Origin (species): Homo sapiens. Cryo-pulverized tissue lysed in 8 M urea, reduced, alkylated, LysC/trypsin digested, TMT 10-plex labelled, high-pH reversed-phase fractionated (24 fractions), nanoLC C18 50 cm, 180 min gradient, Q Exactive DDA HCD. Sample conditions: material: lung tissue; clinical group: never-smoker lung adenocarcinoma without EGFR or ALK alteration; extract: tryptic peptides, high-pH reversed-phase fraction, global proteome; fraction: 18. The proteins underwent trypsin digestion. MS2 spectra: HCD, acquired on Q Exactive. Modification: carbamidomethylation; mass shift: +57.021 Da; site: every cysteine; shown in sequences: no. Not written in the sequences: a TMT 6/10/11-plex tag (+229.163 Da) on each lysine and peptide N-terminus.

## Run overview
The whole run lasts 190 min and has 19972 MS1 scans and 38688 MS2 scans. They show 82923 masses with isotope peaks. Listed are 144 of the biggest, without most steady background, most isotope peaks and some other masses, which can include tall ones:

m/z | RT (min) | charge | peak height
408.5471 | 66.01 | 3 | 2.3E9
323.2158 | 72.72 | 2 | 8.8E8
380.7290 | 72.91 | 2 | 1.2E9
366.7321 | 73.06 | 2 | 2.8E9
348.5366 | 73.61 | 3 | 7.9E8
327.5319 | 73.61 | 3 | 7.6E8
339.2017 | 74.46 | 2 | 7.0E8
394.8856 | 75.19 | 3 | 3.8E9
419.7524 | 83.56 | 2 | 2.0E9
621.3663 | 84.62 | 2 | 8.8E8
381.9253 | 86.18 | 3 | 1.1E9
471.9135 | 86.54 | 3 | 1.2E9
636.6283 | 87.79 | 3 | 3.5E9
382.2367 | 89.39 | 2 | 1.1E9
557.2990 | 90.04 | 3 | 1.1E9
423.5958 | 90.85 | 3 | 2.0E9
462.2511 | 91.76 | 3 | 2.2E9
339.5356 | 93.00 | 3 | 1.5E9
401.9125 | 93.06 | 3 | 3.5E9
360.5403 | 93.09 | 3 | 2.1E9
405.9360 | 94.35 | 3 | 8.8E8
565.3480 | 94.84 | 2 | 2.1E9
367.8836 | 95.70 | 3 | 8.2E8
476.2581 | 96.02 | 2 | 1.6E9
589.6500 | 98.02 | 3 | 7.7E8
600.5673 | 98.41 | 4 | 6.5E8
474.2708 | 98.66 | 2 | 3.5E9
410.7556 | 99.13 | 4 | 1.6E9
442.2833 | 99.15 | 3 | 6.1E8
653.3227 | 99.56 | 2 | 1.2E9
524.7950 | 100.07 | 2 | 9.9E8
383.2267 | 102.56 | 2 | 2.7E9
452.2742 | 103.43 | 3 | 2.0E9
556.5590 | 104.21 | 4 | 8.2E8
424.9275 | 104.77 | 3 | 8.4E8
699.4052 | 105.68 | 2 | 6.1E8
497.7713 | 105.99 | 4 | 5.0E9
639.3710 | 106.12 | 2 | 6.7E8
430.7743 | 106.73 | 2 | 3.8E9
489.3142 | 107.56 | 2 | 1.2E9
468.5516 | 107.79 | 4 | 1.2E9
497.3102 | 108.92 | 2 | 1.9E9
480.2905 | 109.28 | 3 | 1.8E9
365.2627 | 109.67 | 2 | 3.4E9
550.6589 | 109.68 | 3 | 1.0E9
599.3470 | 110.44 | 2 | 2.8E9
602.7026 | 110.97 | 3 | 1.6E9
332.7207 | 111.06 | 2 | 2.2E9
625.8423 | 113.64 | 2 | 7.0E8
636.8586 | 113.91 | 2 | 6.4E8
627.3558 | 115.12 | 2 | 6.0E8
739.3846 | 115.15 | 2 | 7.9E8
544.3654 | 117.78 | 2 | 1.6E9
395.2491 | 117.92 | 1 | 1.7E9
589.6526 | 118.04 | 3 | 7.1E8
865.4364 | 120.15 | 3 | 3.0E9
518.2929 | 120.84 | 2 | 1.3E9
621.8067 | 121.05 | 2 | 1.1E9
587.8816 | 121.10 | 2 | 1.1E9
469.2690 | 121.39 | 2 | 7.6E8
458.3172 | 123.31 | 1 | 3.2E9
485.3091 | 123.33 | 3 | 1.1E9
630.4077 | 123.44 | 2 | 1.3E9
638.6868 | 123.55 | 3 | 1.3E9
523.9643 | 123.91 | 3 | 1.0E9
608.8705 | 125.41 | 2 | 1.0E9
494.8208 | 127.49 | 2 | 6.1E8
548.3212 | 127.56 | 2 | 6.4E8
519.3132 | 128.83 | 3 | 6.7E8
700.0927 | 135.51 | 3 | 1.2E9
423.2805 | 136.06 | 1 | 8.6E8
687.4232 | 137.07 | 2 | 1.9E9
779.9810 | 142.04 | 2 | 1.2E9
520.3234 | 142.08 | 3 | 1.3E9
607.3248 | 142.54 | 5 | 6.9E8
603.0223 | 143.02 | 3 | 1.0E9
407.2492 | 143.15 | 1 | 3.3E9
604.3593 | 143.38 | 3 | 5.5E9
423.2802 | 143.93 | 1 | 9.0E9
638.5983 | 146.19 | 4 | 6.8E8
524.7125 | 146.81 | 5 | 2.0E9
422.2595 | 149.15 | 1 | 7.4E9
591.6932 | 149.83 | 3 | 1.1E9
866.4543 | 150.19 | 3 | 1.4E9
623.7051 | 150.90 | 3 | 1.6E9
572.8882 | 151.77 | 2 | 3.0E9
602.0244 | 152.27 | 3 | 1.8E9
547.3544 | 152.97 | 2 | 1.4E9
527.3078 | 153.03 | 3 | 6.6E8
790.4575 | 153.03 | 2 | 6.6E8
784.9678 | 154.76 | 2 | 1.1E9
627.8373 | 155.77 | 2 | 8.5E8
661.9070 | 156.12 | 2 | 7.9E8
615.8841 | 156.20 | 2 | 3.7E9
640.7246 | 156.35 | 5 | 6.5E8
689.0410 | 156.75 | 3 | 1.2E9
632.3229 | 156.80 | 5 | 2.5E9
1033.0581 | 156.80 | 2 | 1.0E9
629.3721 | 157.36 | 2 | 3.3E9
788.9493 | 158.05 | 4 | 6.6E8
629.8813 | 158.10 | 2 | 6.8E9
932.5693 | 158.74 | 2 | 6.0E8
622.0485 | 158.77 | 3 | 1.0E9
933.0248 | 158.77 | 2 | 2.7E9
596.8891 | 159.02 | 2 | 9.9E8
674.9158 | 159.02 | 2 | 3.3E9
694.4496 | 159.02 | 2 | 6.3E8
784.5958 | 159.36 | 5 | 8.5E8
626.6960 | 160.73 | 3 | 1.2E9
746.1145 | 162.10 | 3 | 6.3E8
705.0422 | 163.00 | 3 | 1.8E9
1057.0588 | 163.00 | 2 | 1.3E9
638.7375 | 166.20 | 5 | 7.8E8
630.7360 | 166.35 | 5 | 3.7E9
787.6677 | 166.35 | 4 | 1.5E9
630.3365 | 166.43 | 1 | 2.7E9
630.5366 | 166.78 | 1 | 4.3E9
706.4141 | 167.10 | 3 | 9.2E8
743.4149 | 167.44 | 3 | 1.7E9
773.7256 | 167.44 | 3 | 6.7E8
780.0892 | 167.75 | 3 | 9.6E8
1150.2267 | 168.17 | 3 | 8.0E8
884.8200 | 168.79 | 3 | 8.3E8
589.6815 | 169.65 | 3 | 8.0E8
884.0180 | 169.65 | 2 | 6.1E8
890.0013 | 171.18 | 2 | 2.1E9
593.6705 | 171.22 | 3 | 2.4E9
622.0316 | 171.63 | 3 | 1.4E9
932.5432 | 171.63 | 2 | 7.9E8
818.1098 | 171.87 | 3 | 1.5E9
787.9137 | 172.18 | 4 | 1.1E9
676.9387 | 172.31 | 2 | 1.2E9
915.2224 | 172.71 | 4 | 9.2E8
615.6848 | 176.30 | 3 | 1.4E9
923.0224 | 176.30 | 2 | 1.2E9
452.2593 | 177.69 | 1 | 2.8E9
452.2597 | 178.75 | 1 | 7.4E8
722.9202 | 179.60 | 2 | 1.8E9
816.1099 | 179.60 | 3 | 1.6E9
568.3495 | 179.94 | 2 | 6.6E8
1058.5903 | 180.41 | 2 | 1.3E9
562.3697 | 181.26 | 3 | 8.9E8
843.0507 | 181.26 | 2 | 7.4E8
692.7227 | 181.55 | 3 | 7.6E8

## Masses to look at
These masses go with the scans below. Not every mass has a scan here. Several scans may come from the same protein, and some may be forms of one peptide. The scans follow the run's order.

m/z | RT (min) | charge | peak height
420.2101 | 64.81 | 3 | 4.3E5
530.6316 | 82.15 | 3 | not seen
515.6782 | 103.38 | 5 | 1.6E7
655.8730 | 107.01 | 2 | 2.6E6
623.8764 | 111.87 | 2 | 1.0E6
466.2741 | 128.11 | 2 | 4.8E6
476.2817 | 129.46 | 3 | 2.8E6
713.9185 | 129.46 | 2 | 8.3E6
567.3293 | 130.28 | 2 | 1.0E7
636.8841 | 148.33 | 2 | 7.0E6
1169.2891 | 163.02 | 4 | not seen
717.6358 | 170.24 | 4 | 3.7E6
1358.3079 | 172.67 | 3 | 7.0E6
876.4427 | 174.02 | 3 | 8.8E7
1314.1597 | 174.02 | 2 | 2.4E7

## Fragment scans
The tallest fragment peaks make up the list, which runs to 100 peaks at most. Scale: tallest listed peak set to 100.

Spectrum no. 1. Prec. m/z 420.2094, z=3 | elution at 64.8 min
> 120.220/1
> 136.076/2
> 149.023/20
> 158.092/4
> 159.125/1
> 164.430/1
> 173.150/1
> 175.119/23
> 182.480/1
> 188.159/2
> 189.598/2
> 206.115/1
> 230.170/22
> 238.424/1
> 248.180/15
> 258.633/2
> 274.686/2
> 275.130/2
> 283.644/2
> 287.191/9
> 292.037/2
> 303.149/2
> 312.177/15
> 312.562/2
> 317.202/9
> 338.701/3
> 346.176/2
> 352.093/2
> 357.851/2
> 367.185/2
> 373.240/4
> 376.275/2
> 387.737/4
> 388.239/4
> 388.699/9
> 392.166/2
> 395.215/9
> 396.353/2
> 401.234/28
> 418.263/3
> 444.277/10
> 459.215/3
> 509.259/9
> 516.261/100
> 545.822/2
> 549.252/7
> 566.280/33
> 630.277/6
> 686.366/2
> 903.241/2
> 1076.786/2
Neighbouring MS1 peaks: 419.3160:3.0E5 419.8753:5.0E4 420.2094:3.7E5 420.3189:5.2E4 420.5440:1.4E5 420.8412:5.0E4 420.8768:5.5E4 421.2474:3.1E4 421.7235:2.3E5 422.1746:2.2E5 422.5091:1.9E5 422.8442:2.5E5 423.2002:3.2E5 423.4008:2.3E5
Assignments: 175.119 y1, 312.177 y2, 459.215 y3, 630.277 y5, 287.191 b1, 401.234 b2, 516.261 b3, 686.366 b5, 158.092 y1-NH3, 395.215 y3-CH4SO, 509.259 y4-CH4SO, 566.280 y5-CH4SO, 373.240 a2, 230.170 intact tag
Best candidate: GNDLGNM[Oxidation]HR
ID confidence: 0.99
Lower-ranked matches: nothing close

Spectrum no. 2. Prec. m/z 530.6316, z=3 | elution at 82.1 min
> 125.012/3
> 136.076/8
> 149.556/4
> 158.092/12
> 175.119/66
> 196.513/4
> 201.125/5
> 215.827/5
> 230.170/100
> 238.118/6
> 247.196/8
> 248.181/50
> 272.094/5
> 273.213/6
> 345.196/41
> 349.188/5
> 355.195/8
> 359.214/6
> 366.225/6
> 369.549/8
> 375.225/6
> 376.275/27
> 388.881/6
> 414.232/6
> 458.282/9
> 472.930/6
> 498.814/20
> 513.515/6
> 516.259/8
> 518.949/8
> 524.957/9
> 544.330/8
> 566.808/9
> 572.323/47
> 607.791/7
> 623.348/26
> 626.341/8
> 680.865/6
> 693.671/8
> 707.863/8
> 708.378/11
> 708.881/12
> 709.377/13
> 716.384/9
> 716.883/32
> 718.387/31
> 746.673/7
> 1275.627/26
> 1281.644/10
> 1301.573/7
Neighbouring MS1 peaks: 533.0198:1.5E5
Assignments: 175.119 y1, 566.808 y7++, 623.348 y8++, 345.196 b1, 458.282 b2, 572.323 b3, 709.377 b4, 355.195 b4++, 708.378 b8++, 158.092 y1-NH3, 544.330 a3, 524.957 p-NH3+++, 136.076 immonium Y, 230.170 intact tag, 708.881 b8++ isotope
Best candidate: DLNHGKYER
ID confidence: 0.70
Lower-ranked matches: nothing close

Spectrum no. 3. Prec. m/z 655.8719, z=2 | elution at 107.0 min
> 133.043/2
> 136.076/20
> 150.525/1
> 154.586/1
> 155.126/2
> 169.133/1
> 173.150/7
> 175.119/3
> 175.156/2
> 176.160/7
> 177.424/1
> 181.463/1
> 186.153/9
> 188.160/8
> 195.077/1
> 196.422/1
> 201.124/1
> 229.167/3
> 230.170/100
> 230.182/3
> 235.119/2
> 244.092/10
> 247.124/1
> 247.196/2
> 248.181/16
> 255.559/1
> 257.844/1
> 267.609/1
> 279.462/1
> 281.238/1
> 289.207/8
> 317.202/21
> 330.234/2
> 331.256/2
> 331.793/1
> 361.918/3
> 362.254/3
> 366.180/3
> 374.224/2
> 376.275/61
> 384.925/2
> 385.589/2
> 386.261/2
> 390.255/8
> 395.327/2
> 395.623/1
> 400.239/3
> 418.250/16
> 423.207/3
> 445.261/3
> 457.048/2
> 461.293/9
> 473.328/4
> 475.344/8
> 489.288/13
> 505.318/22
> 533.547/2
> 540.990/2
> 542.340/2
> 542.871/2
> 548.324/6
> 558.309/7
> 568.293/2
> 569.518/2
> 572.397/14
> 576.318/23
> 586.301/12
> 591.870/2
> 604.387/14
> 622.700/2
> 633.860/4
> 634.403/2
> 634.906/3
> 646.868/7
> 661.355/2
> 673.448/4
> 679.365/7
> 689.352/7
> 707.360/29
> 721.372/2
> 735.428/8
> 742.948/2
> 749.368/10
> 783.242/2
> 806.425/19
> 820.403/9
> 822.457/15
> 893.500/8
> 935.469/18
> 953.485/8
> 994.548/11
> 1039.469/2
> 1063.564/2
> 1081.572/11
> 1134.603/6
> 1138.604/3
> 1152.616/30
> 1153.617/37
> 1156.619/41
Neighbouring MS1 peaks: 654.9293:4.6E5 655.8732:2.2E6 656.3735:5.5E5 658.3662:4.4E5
Assignments: 376.275 y1, 505.318 y2, 604.387 y3, 735.428 y4, 822.457 y5, 893.500 y6, 994.548 y7, 317.202 b1, 418.250 b2, 489.288 b3, 576.318 b4, 707.360 b5, 806.425 b6, 935.469 b7, 400.239 b2-H2O, 558.309 b4-H2O, 689.352 b5-H2O, 289.207 a1, 390.255 a2, 461.293 a3, 548.324 a4, 679.365 a5, 646.868 p-H2O++, 230.170 intact tag
Best candidate: STASMVEK
ID confidence: 0.99
Lower-ranked matches: nothing close

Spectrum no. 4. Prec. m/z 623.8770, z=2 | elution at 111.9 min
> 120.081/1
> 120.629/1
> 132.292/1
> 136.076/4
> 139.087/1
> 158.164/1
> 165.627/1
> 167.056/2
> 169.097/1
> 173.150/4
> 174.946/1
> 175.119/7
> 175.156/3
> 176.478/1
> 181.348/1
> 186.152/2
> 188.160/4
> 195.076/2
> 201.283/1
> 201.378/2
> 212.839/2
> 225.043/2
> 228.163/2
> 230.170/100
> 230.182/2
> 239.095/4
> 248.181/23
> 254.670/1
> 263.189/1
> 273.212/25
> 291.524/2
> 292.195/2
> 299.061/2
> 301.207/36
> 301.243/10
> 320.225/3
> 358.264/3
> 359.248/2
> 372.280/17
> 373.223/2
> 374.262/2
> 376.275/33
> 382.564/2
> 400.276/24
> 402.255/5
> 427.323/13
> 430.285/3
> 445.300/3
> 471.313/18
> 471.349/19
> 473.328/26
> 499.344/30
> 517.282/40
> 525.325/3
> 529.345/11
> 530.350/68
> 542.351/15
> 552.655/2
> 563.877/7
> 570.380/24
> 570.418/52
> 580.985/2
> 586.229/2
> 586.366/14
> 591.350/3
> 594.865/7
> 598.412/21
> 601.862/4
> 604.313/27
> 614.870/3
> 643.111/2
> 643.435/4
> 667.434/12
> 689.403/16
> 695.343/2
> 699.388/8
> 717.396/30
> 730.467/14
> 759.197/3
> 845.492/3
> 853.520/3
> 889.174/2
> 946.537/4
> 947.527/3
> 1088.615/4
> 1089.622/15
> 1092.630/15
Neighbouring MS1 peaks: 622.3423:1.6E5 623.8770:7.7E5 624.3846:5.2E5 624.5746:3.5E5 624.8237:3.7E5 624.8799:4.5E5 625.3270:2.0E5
Assignments: 376.275 y1, 530.350 y3, 643.435 y4, 730.467 y5, 845.492 y6, 946.537 y7, 301.207 b1, 402.255 b2, 517.282 b3, 604.313 b4, 717.396 b5, 358.264 y1-H2O, 359.248 y1-NH3, 699.388 b5-H2O, 273.212 a1, 374.262 a2, 689.403 a5, 614.870 p-H2O++, 230.170 intact tag
Best candidate: ATDSLPGK
ID confidence: 0.90
Lower-ranked matches: nothing close

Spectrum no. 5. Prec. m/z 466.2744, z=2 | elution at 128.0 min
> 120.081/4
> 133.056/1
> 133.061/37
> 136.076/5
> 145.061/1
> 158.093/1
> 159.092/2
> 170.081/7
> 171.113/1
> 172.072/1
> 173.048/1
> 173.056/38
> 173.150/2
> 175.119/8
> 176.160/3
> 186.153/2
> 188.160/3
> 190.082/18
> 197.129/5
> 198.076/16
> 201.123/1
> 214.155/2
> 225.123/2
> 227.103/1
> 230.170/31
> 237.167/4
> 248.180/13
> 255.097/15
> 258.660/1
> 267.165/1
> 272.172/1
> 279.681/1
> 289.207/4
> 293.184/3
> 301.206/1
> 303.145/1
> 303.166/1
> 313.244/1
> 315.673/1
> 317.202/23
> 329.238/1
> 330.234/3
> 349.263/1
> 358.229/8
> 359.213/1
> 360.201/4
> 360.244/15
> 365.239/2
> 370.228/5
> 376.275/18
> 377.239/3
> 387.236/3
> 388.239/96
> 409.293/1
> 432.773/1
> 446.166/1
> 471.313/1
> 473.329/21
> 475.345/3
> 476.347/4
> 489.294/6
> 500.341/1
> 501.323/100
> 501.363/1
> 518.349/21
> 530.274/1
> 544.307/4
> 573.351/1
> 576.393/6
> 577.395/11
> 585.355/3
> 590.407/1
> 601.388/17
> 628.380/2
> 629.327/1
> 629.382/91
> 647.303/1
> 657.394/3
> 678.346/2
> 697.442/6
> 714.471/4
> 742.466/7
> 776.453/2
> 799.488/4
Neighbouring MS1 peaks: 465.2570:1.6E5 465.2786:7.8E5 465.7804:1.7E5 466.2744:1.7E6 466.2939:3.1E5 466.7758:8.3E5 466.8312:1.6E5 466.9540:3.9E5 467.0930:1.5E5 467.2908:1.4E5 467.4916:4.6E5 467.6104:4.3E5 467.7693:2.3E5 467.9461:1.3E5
Assignments: 133.061 y1, 190.082 y2, 303.166 y3, 544.307 y5, 317.202 b1, 388.239 b2, 501.323 b3, 629.382 b4, 742.466 b5, 799.488 b6, 172.072 y2-H2O, 173.056 y2-NH3, 370.228 b2-H2O, 289.207 a1, 360.244 a2, 473.329 a3, 601.388 a4, 714.471 a5, 171.113 int LG, 230.170 intact tag
Best candidate: SAIQLGN
ID confidence: 0.95
Lower-ranked matches: nothing close

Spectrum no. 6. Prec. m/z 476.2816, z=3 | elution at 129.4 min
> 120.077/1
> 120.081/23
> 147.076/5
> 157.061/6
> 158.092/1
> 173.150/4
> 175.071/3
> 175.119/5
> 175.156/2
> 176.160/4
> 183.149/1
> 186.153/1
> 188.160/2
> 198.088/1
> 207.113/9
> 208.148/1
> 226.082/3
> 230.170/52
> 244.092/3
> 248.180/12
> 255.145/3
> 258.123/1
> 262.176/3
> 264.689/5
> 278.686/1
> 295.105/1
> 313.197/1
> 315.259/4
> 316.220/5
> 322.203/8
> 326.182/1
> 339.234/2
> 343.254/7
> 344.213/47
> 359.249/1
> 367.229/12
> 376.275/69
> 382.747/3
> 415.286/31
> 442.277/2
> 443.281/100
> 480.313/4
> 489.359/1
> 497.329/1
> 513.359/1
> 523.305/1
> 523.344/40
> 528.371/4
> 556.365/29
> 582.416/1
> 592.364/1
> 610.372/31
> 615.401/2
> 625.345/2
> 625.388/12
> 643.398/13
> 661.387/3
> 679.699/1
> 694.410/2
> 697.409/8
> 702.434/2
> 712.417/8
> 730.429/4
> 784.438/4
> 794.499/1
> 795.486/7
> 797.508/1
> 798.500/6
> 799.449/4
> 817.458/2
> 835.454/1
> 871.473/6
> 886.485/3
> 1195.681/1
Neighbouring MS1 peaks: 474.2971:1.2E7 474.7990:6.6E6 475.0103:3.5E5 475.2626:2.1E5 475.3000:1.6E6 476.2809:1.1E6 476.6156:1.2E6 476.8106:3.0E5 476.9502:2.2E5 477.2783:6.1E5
Assignments: 376.275 y1, 523.344 y2, 262.176 y2++, 610.372 y3, 697.409 y4, 784.438 y5, 871.473 y6, 344.213 b1, 443.281 b2, 556.365 b3, 643.398 b4, 730.429 b5, 817.458 b6, 359.249 y1-NH3, 592.364 y3-H2O, 625.388 b4-H2O, 712.417 b5-H2O, 799.449 b6-H2O, 886.485 b7-H2O, 316.220 a1, 415.286 a2, 528.371 a3, 615.401 a4, 702.434 a5, 147.076 int SS-CO, 157.061 int SS-H2O, 175.071 int SS, 120.081 immonium F, 230.170 intact tag
Best candidate: NVISSSSFK
ID confidence: 0.99
Lower-ranked matches: nothing close

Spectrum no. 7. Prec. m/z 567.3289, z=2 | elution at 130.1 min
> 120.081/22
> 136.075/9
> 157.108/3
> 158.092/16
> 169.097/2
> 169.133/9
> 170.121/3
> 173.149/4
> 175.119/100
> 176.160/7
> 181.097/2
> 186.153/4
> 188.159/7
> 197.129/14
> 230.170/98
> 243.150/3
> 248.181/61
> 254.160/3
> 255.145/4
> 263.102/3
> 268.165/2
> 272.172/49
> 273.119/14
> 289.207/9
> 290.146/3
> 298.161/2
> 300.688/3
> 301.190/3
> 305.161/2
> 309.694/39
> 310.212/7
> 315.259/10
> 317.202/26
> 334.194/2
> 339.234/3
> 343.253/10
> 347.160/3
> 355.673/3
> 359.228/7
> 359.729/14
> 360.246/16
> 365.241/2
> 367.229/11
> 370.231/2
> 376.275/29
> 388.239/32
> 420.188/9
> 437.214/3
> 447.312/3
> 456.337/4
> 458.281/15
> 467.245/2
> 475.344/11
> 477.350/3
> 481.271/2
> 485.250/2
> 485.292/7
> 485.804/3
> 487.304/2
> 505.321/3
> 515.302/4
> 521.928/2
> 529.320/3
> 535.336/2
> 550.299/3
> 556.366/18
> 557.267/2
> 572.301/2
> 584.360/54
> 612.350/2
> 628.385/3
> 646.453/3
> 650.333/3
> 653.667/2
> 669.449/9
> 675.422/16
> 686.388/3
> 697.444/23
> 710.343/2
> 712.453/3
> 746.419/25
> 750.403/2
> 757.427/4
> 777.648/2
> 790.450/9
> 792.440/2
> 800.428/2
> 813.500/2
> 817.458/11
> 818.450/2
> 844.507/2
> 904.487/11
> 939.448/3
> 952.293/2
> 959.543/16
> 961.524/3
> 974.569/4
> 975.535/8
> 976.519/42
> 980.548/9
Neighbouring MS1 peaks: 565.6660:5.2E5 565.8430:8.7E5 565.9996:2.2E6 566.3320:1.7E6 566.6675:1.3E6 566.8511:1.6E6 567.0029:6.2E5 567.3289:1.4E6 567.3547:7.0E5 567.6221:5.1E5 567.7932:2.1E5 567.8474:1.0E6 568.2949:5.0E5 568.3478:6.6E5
Assignments: 175.119 y1, 290.146 y2, 437.214 y3, 550.299 y4, 746.419 y6, 817.458 y7, 317.202 b1, 388.239 b2, 485.292 b3, 584.360 b4, 697.444 b5, 844.507 b6, 959.543 b7, 157.108 y1-H2O, 158.092 y1-NH3, 273.119 y2-NH3, 420.188 y3-NH3, 800.428 y7-NH3, 370.231 b2-H2O, 289.207 a1, 360.246 a2, 556.366 a4, 669.449 a5, 268.165 int APV, 310.212 int PVI, 120.081 immonium F, 230.170 intact tag
Best candidate: SAPVIFDR
ID confidence: 0.99
Lower-ranked matches: nothing close

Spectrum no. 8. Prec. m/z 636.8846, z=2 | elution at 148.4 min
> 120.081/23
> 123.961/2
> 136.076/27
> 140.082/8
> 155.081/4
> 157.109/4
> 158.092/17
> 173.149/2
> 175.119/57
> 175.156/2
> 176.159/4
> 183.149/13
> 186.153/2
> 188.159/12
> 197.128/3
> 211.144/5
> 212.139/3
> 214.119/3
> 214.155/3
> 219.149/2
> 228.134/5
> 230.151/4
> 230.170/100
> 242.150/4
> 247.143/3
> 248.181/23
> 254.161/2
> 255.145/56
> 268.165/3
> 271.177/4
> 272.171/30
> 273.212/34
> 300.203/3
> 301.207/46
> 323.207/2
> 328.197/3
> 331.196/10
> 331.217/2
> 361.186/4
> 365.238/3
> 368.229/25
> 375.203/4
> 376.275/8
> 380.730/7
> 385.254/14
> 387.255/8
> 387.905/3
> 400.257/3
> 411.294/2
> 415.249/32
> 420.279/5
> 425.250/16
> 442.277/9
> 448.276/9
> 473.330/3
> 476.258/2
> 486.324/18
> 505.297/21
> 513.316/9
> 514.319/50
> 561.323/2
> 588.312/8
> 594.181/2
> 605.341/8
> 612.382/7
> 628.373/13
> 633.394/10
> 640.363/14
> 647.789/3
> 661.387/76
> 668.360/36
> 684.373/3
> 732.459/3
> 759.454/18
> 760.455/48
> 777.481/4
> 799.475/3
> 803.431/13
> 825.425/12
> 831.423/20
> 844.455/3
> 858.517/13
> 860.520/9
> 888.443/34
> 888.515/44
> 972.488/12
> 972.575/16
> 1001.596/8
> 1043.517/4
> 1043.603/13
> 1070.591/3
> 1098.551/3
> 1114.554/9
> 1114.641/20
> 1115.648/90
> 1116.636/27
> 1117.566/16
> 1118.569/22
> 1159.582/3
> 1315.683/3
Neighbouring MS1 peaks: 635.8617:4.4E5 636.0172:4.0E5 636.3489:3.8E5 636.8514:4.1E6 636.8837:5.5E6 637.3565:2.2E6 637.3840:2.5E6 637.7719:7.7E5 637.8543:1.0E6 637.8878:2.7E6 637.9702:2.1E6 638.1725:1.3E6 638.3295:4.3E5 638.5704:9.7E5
Assignments: 175.119 y1, 272.171 y2, 385.254 y3, 513.316 y4, 612.382 y5, 759.454 y6, 858.517 y7, 301.207 b1, 415.249 b2, 514.319 b3, 661.387 b4, 760.455 b5, 888.515 b6, 1001.596 b7, 157.109 y1-H2O, 158.092 y1-NH3, 254.161 y2-H2O, 255.145 y2-NH3, 368.229 y3-NH3, 273.212 a1, 387.255 a2, 486.324 a3, 633.394 a4, 732.459 a5, 860.520 a6, 628.373 p-NH3++, 183.149 int LP-CO, 211.144 int LP, 214.119 int NV, 214.155 int QL-CO, 219.149 int VF-CO, 228.134 int VQ, 242.150 int QL, 247.143 int VF, 361.186 int NVF, 375.203 int FVQ, 120.081 immonium F, 230.170 intact tag
Best candidate: ANVFVQLPR
ID confidence: 0.99
Lower-ranked matches: nothing close
Likely co-fragmented peptide: AFGYYGPLR, 2+, precursor 636.85. Ions: 442.277 y4, 448.276 b2, 505.297 b3, 605.341 y5, 668.360 b4, 825.425 y7, 831.423 b5, 888.443 b6, 972.488 y8

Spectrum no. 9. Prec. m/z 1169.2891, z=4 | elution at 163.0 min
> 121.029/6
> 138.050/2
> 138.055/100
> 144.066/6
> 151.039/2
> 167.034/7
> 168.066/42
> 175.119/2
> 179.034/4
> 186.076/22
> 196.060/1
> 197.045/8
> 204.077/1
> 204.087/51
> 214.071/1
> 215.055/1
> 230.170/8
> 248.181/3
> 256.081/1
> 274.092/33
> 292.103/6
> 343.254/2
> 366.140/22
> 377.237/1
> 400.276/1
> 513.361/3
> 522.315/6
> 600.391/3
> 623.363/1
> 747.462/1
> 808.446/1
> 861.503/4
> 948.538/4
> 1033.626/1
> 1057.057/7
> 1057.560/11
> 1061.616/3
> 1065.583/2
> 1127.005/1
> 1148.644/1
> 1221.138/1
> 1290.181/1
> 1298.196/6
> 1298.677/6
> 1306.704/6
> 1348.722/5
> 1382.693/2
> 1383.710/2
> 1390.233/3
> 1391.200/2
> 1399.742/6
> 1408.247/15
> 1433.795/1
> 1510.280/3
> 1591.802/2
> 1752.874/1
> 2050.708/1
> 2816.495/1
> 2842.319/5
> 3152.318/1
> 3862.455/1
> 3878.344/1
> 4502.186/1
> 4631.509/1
Assignments: 175.119 y1, 522.315 y4, 623.363 y5, 808.446 y7, 1065.583 y10, 343.254 b1, 400.276 b2, 513.361 b3, 600.391 b4, 747.462 b5, 861.503 b6, 948.538 b7, 1061.616 b8, 1148.644 b9, 1433.795 b12, 1033.626 a8, 138.055 ox HexNAc fragment, 144.066 ox HexNAc fragment, 168.066 ox HexNAc-2H2O, 186.076 ox HexNAc-H2O, 204.087 ox HexNAc, 366.140 ox HexHexNAc, 1306.704 Y0++, 1408.247 Y1++, 1752.874 Y5++, 230.170 intact tag
Best candidate: LGLSFNSISAVDNGSLANTPHLR, glycosylated (about 2061 Da of glycan, composition uncertain), taking the precursor as the M+1 isotope peak
ID confidence: 0.90
Lower-ranked matches: nothing close

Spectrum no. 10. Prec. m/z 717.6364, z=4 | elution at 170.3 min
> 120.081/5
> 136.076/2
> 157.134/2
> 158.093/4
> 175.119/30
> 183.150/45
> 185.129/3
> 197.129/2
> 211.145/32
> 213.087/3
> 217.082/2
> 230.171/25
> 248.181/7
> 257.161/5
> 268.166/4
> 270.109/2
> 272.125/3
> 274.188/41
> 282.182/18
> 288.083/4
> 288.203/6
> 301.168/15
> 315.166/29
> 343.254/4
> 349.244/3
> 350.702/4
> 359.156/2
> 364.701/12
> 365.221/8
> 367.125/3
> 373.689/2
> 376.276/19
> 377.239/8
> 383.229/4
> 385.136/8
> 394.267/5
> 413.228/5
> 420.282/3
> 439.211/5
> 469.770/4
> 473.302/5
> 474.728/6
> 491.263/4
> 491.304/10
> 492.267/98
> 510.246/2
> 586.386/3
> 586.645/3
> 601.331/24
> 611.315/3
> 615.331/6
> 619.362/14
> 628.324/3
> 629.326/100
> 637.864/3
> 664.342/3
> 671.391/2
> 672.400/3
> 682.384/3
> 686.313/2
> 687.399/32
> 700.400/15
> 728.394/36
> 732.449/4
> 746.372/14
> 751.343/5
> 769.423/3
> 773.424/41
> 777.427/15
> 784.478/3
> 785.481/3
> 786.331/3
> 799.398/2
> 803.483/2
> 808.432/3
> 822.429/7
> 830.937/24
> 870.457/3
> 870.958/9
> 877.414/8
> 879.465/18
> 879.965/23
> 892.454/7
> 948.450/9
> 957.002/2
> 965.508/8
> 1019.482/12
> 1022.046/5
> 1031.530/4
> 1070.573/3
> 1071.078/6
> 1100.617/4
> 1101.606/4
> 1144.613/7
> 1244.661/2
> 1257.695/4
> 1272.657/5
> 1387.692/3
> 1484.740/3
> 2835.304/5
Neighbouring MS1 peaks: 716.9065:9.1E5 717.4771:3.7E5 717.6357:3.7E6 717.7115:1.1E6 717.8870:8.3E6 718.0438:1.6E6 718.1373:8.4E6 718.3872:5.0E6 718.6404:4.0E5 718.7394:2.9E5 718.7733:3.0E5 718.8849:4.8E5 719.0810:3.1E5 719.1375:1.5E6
Assignments: 175.119 y1, 274.188 y2, 664.342 y5, 777.427 y6, 892.454 y7, 637.864 y10++, 687.399 y11++, 773.424 y13++, 830.937 y14++, 879.465 y15++, 586.645 y15+++, 965.508 y17++, 1022.046 y18++, 1070.573 y19++, 377.239 b1, 492.267 b2, 629.326 b3, 315.166 b3++, 728.394 b4, 364.701 b4++, 413.228 b5++, 469.770 b6++, 158.093 y1-NH3, 257.161 y2-NH3, 1031.530 y8-NH3, 1144.613 y9-NH3, 1257.695 y10-NH3, 870.457 y15-H2O++, 870.958 y15-NH3++, 957.002 y17-NH3++, 611.315 b3-H2O, 349.244 a1, 601.331 a3, 700.400 a4, 157.134 int LA-CO, 183.150 int PL-CO, 185.129 int LA, 197.129 int VP, 211.145 int PL, 213.087 int PN[Deamidated], 270.109 int PN[Deamidated]G, 272.125 int GDV, 282.182 int PLA, 288.083 int N[Deamidated]GD, 383.229 int PLAT, 385.136 int PN[Deamidated]GD, 120.081 immonium F, 230.171 intact tag, 879.965 y15++ isotope, 1071.078 y19++ isotope
Best candidate: FDHVPLATPN[Deamidated]GDVLIRDLNFEVR
ID confidence: 0.99
Lower-ranked matches: nothing close

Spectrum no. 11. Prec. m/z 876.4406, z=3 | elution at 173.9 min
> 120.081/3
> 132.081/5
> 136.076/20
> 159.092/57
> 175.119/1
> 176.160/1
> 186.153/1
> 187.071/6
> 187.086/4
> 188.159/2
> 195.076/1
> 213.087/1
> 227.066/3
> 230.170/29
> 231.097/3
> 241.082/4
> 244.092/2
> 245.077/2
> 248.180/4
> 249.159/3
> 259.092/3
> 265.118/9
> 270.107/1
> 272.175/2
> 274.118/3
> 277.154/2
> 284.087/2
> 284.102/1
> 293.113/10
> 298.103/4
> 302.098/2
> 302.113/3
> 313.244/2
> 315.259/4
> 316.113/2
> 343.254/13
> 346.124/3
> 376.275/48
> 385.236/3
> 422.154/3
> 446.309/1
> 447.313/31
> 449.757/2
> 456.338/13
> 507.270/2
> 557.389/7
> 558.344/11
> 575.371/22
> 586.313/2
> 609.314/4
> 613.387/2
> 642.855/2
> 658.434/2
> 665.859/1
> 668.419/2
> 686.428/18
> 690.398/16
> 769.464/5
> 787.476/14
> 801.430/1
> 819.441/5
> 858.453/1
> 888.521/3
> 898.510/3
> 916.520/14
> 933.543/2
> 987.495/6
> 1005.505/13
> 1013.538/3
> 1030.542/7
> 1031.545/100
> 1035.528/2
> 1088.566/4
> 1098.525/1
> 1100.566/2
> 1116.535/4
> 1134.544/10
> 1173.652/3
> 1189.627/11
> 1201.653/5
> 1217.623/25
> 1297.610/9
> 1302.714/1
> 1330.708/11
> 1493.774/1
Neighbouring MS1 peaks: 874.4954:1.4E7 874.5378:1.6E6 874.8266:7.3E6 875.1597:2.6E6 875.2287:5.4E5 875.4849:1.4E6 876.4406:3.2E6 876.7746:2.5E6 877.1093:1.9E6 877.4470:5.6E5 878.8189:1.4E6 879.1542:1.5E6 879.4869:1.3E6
Assignments: 376.275 y1, 447.313 y2, 575.371 y3, 690.398 y4, 819.441 y5, 1005.505 y7, 1134.544 y8, 1297.610 y9, 343.254 b1, 456.338 b2, 557.389 b3, 686.428 b4, 787.476 b5, 916.520 b6, 1031.545 b7, 1217.623 b8, 1330.708 b9, 1493.774 b10, 558.344 y3-NH3, 801.430 y5-H2O, 858.453 y6-H2O, 987.495 y7-H2O, 1116.535 y8-H2O, 668.419 b4-H2O, 769.464 b5-H2O, 898.510 b6-H2O, 1013.538 b7-H2O, 315.259 a1, 658.434 a4, 888.521 a6, 1189.627 a8, 1302.714 a9, 187.071 int EG, 213.087 int TE-H2O, 227.066 int ED-H2O, 231.097 int TE, 241.082 int EE-H2O, 244.092 int DQ, 245.077 int ED, 249.159 int LY-CO, 259.092 int EE, 265.118 int YE-CO, 274.118 int DW-CO, 277.154 int LY, 284.087 int GED-H2O, 293.113 int YE, 298.103 int EEG-H2O, 302.098 int GED, 302.113 int DW, 316.113 int EEG, 346.124 int TED, 422.154 int YEE, 136.076 immonium Y, 159.092 immonium W, 230.170 intact tag
Best candidate: LLTETEDWLYEEGEDQAK
ID confidence: 0.99
Lower-ranked matches: nothing close

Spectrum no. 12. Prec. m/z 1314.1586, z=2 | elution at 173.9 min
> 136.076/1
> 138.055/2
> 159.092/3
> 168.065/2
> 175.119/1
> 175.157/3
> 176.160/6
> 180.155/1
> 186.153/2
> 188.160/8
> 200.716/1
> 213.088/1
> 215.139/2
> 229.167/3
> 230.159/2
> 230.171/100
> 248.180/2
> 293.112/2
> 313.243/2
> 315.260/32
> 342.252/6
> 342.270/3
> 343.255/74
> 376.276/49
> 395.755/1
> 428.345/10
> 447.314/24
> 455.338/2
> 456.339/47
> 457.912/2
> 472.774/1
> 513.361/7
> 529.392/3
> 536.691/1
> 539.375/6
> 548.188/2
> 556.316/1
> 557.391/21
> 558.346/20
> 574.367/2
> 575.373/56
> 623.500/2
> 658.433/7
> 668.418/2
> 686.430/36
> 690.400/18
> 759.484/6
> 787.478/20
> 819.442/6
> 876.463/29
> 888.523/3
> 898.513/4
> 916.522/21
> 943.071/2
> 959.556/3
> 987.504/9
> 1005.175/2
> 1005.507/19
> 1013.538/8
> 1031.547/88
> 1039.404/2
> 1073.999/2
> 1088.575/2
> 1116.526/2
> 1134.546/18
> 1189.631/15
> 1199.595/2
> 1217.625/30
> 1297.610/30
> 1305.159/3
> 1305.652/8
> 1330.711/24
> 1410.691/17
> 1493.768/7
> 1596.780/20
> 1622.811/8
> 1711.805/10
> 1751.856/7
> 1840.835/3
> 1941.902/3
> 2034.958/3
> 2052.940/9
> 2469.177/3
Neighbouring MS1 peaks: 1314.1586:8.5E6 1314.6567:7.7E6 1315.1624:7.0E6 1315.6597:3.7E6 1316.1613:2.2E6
Same neutral mass as scan 11, in a different charge state and at about the same time. Shared peaks include that scan's y1, y2, y3, y4, y5, y7, y8 and y9.
Assignments: 376.276 y1, 447.314 y2, 575.373 y3, 690.400 y4, 819.442 y5, 876.463 y6, 1005.507 y7, 1134.546 y8, 1297.610 y9, 1410.691 y10, 1596.780 y11, 1711.805 y12, 1840.835 y13, 1941.902 y14, 343.255 b1, 456.339 b2, 557.391 b3, 686.430 b4, 787.478 b5, 916.522 b6, 1031.547 b7, 1217.625 b8, 1330.711 b9, 1493.768 b10, 1622.811 b11, 1751.856 b12, 2052.940 b15, 558.346 y3-NH3, 987.504 y7-H2O, 539.375 b3-H2O, 668.418 b4-H2O, 898.513 b6-H2O, 1013.538 b7-H2O, 2034.958 b15-H2O, 315.260 a1, 428.345 a2, 529.392 a3, 658.433 a4, 759.484 a5, 888.523 a6, 1189.631 a8, 1305.159 p-H2O++, 1305.652 p-NH3++, 215.139 int LT, 293.112 int YE, 136.076 immonium Y, 159.092 immonium W, 230.171 intact tag
Best candidate: LLTETEDWLYEEGEDQAK
ID confidence: 0.99
Lower-ranked matches: nothing close

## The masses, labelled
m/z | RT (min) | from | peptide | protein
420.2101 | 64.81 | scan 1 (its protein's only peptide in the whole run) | GNDLGNM[Oxidation]HR | MTIF3 (rests on one peptide)
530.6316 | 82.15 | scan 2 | DLNHGKYER (uncertain) | ABCD3, if the peptide is right
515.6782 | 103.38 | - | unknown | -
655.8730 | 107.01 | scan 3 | STASMVEK | HSPH1
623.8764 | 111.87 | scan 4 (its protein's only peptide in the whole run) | ATDSLPGK | MKNK1 (rests on one peptide)
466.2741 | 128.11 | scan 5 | SAIQLGN | DCN
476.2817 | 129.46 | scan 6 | NVISSSSFK | GPS1
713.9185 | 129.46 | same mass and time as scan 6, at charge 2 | NVISSSSFK | GPS1
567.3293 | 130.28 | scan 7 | SAPVIFDR | SNX2
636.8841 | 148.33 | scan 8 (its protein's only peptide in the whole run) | ANVFVQLPR | IGFALS (rests on one peptide)
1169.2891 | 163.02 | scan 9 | LGLSFNSISAVDNGSLANTPHLR with an N-glycan of about 2061 Da, composition not settled, taking the precursor as the M+1 isotope peak | DCN
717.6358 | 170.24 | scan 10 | FDHVPLATPN[Deamidated]GDVLIRDLNFEVR | ABCD3
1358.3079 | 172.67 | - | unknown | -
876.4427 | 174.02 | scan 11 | LLTETEDWLYEEGEDQAK | HSPH1
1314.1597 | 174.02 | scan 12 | LLTETEDWLYEEGEDQAK | HSPH1

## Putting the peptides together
- Scans 3, 11 and 12: 2 peptides of Heat shock protein 105 kDa (HSPH1, Q92598). These scans cover residues 493-500 and 668-685 of its 858 residues.
- Scans 5 and 9: 2 peptides of Decorin (DCN, P07585). These scans cover residues 250-272 and 351-357 of its 359 residues.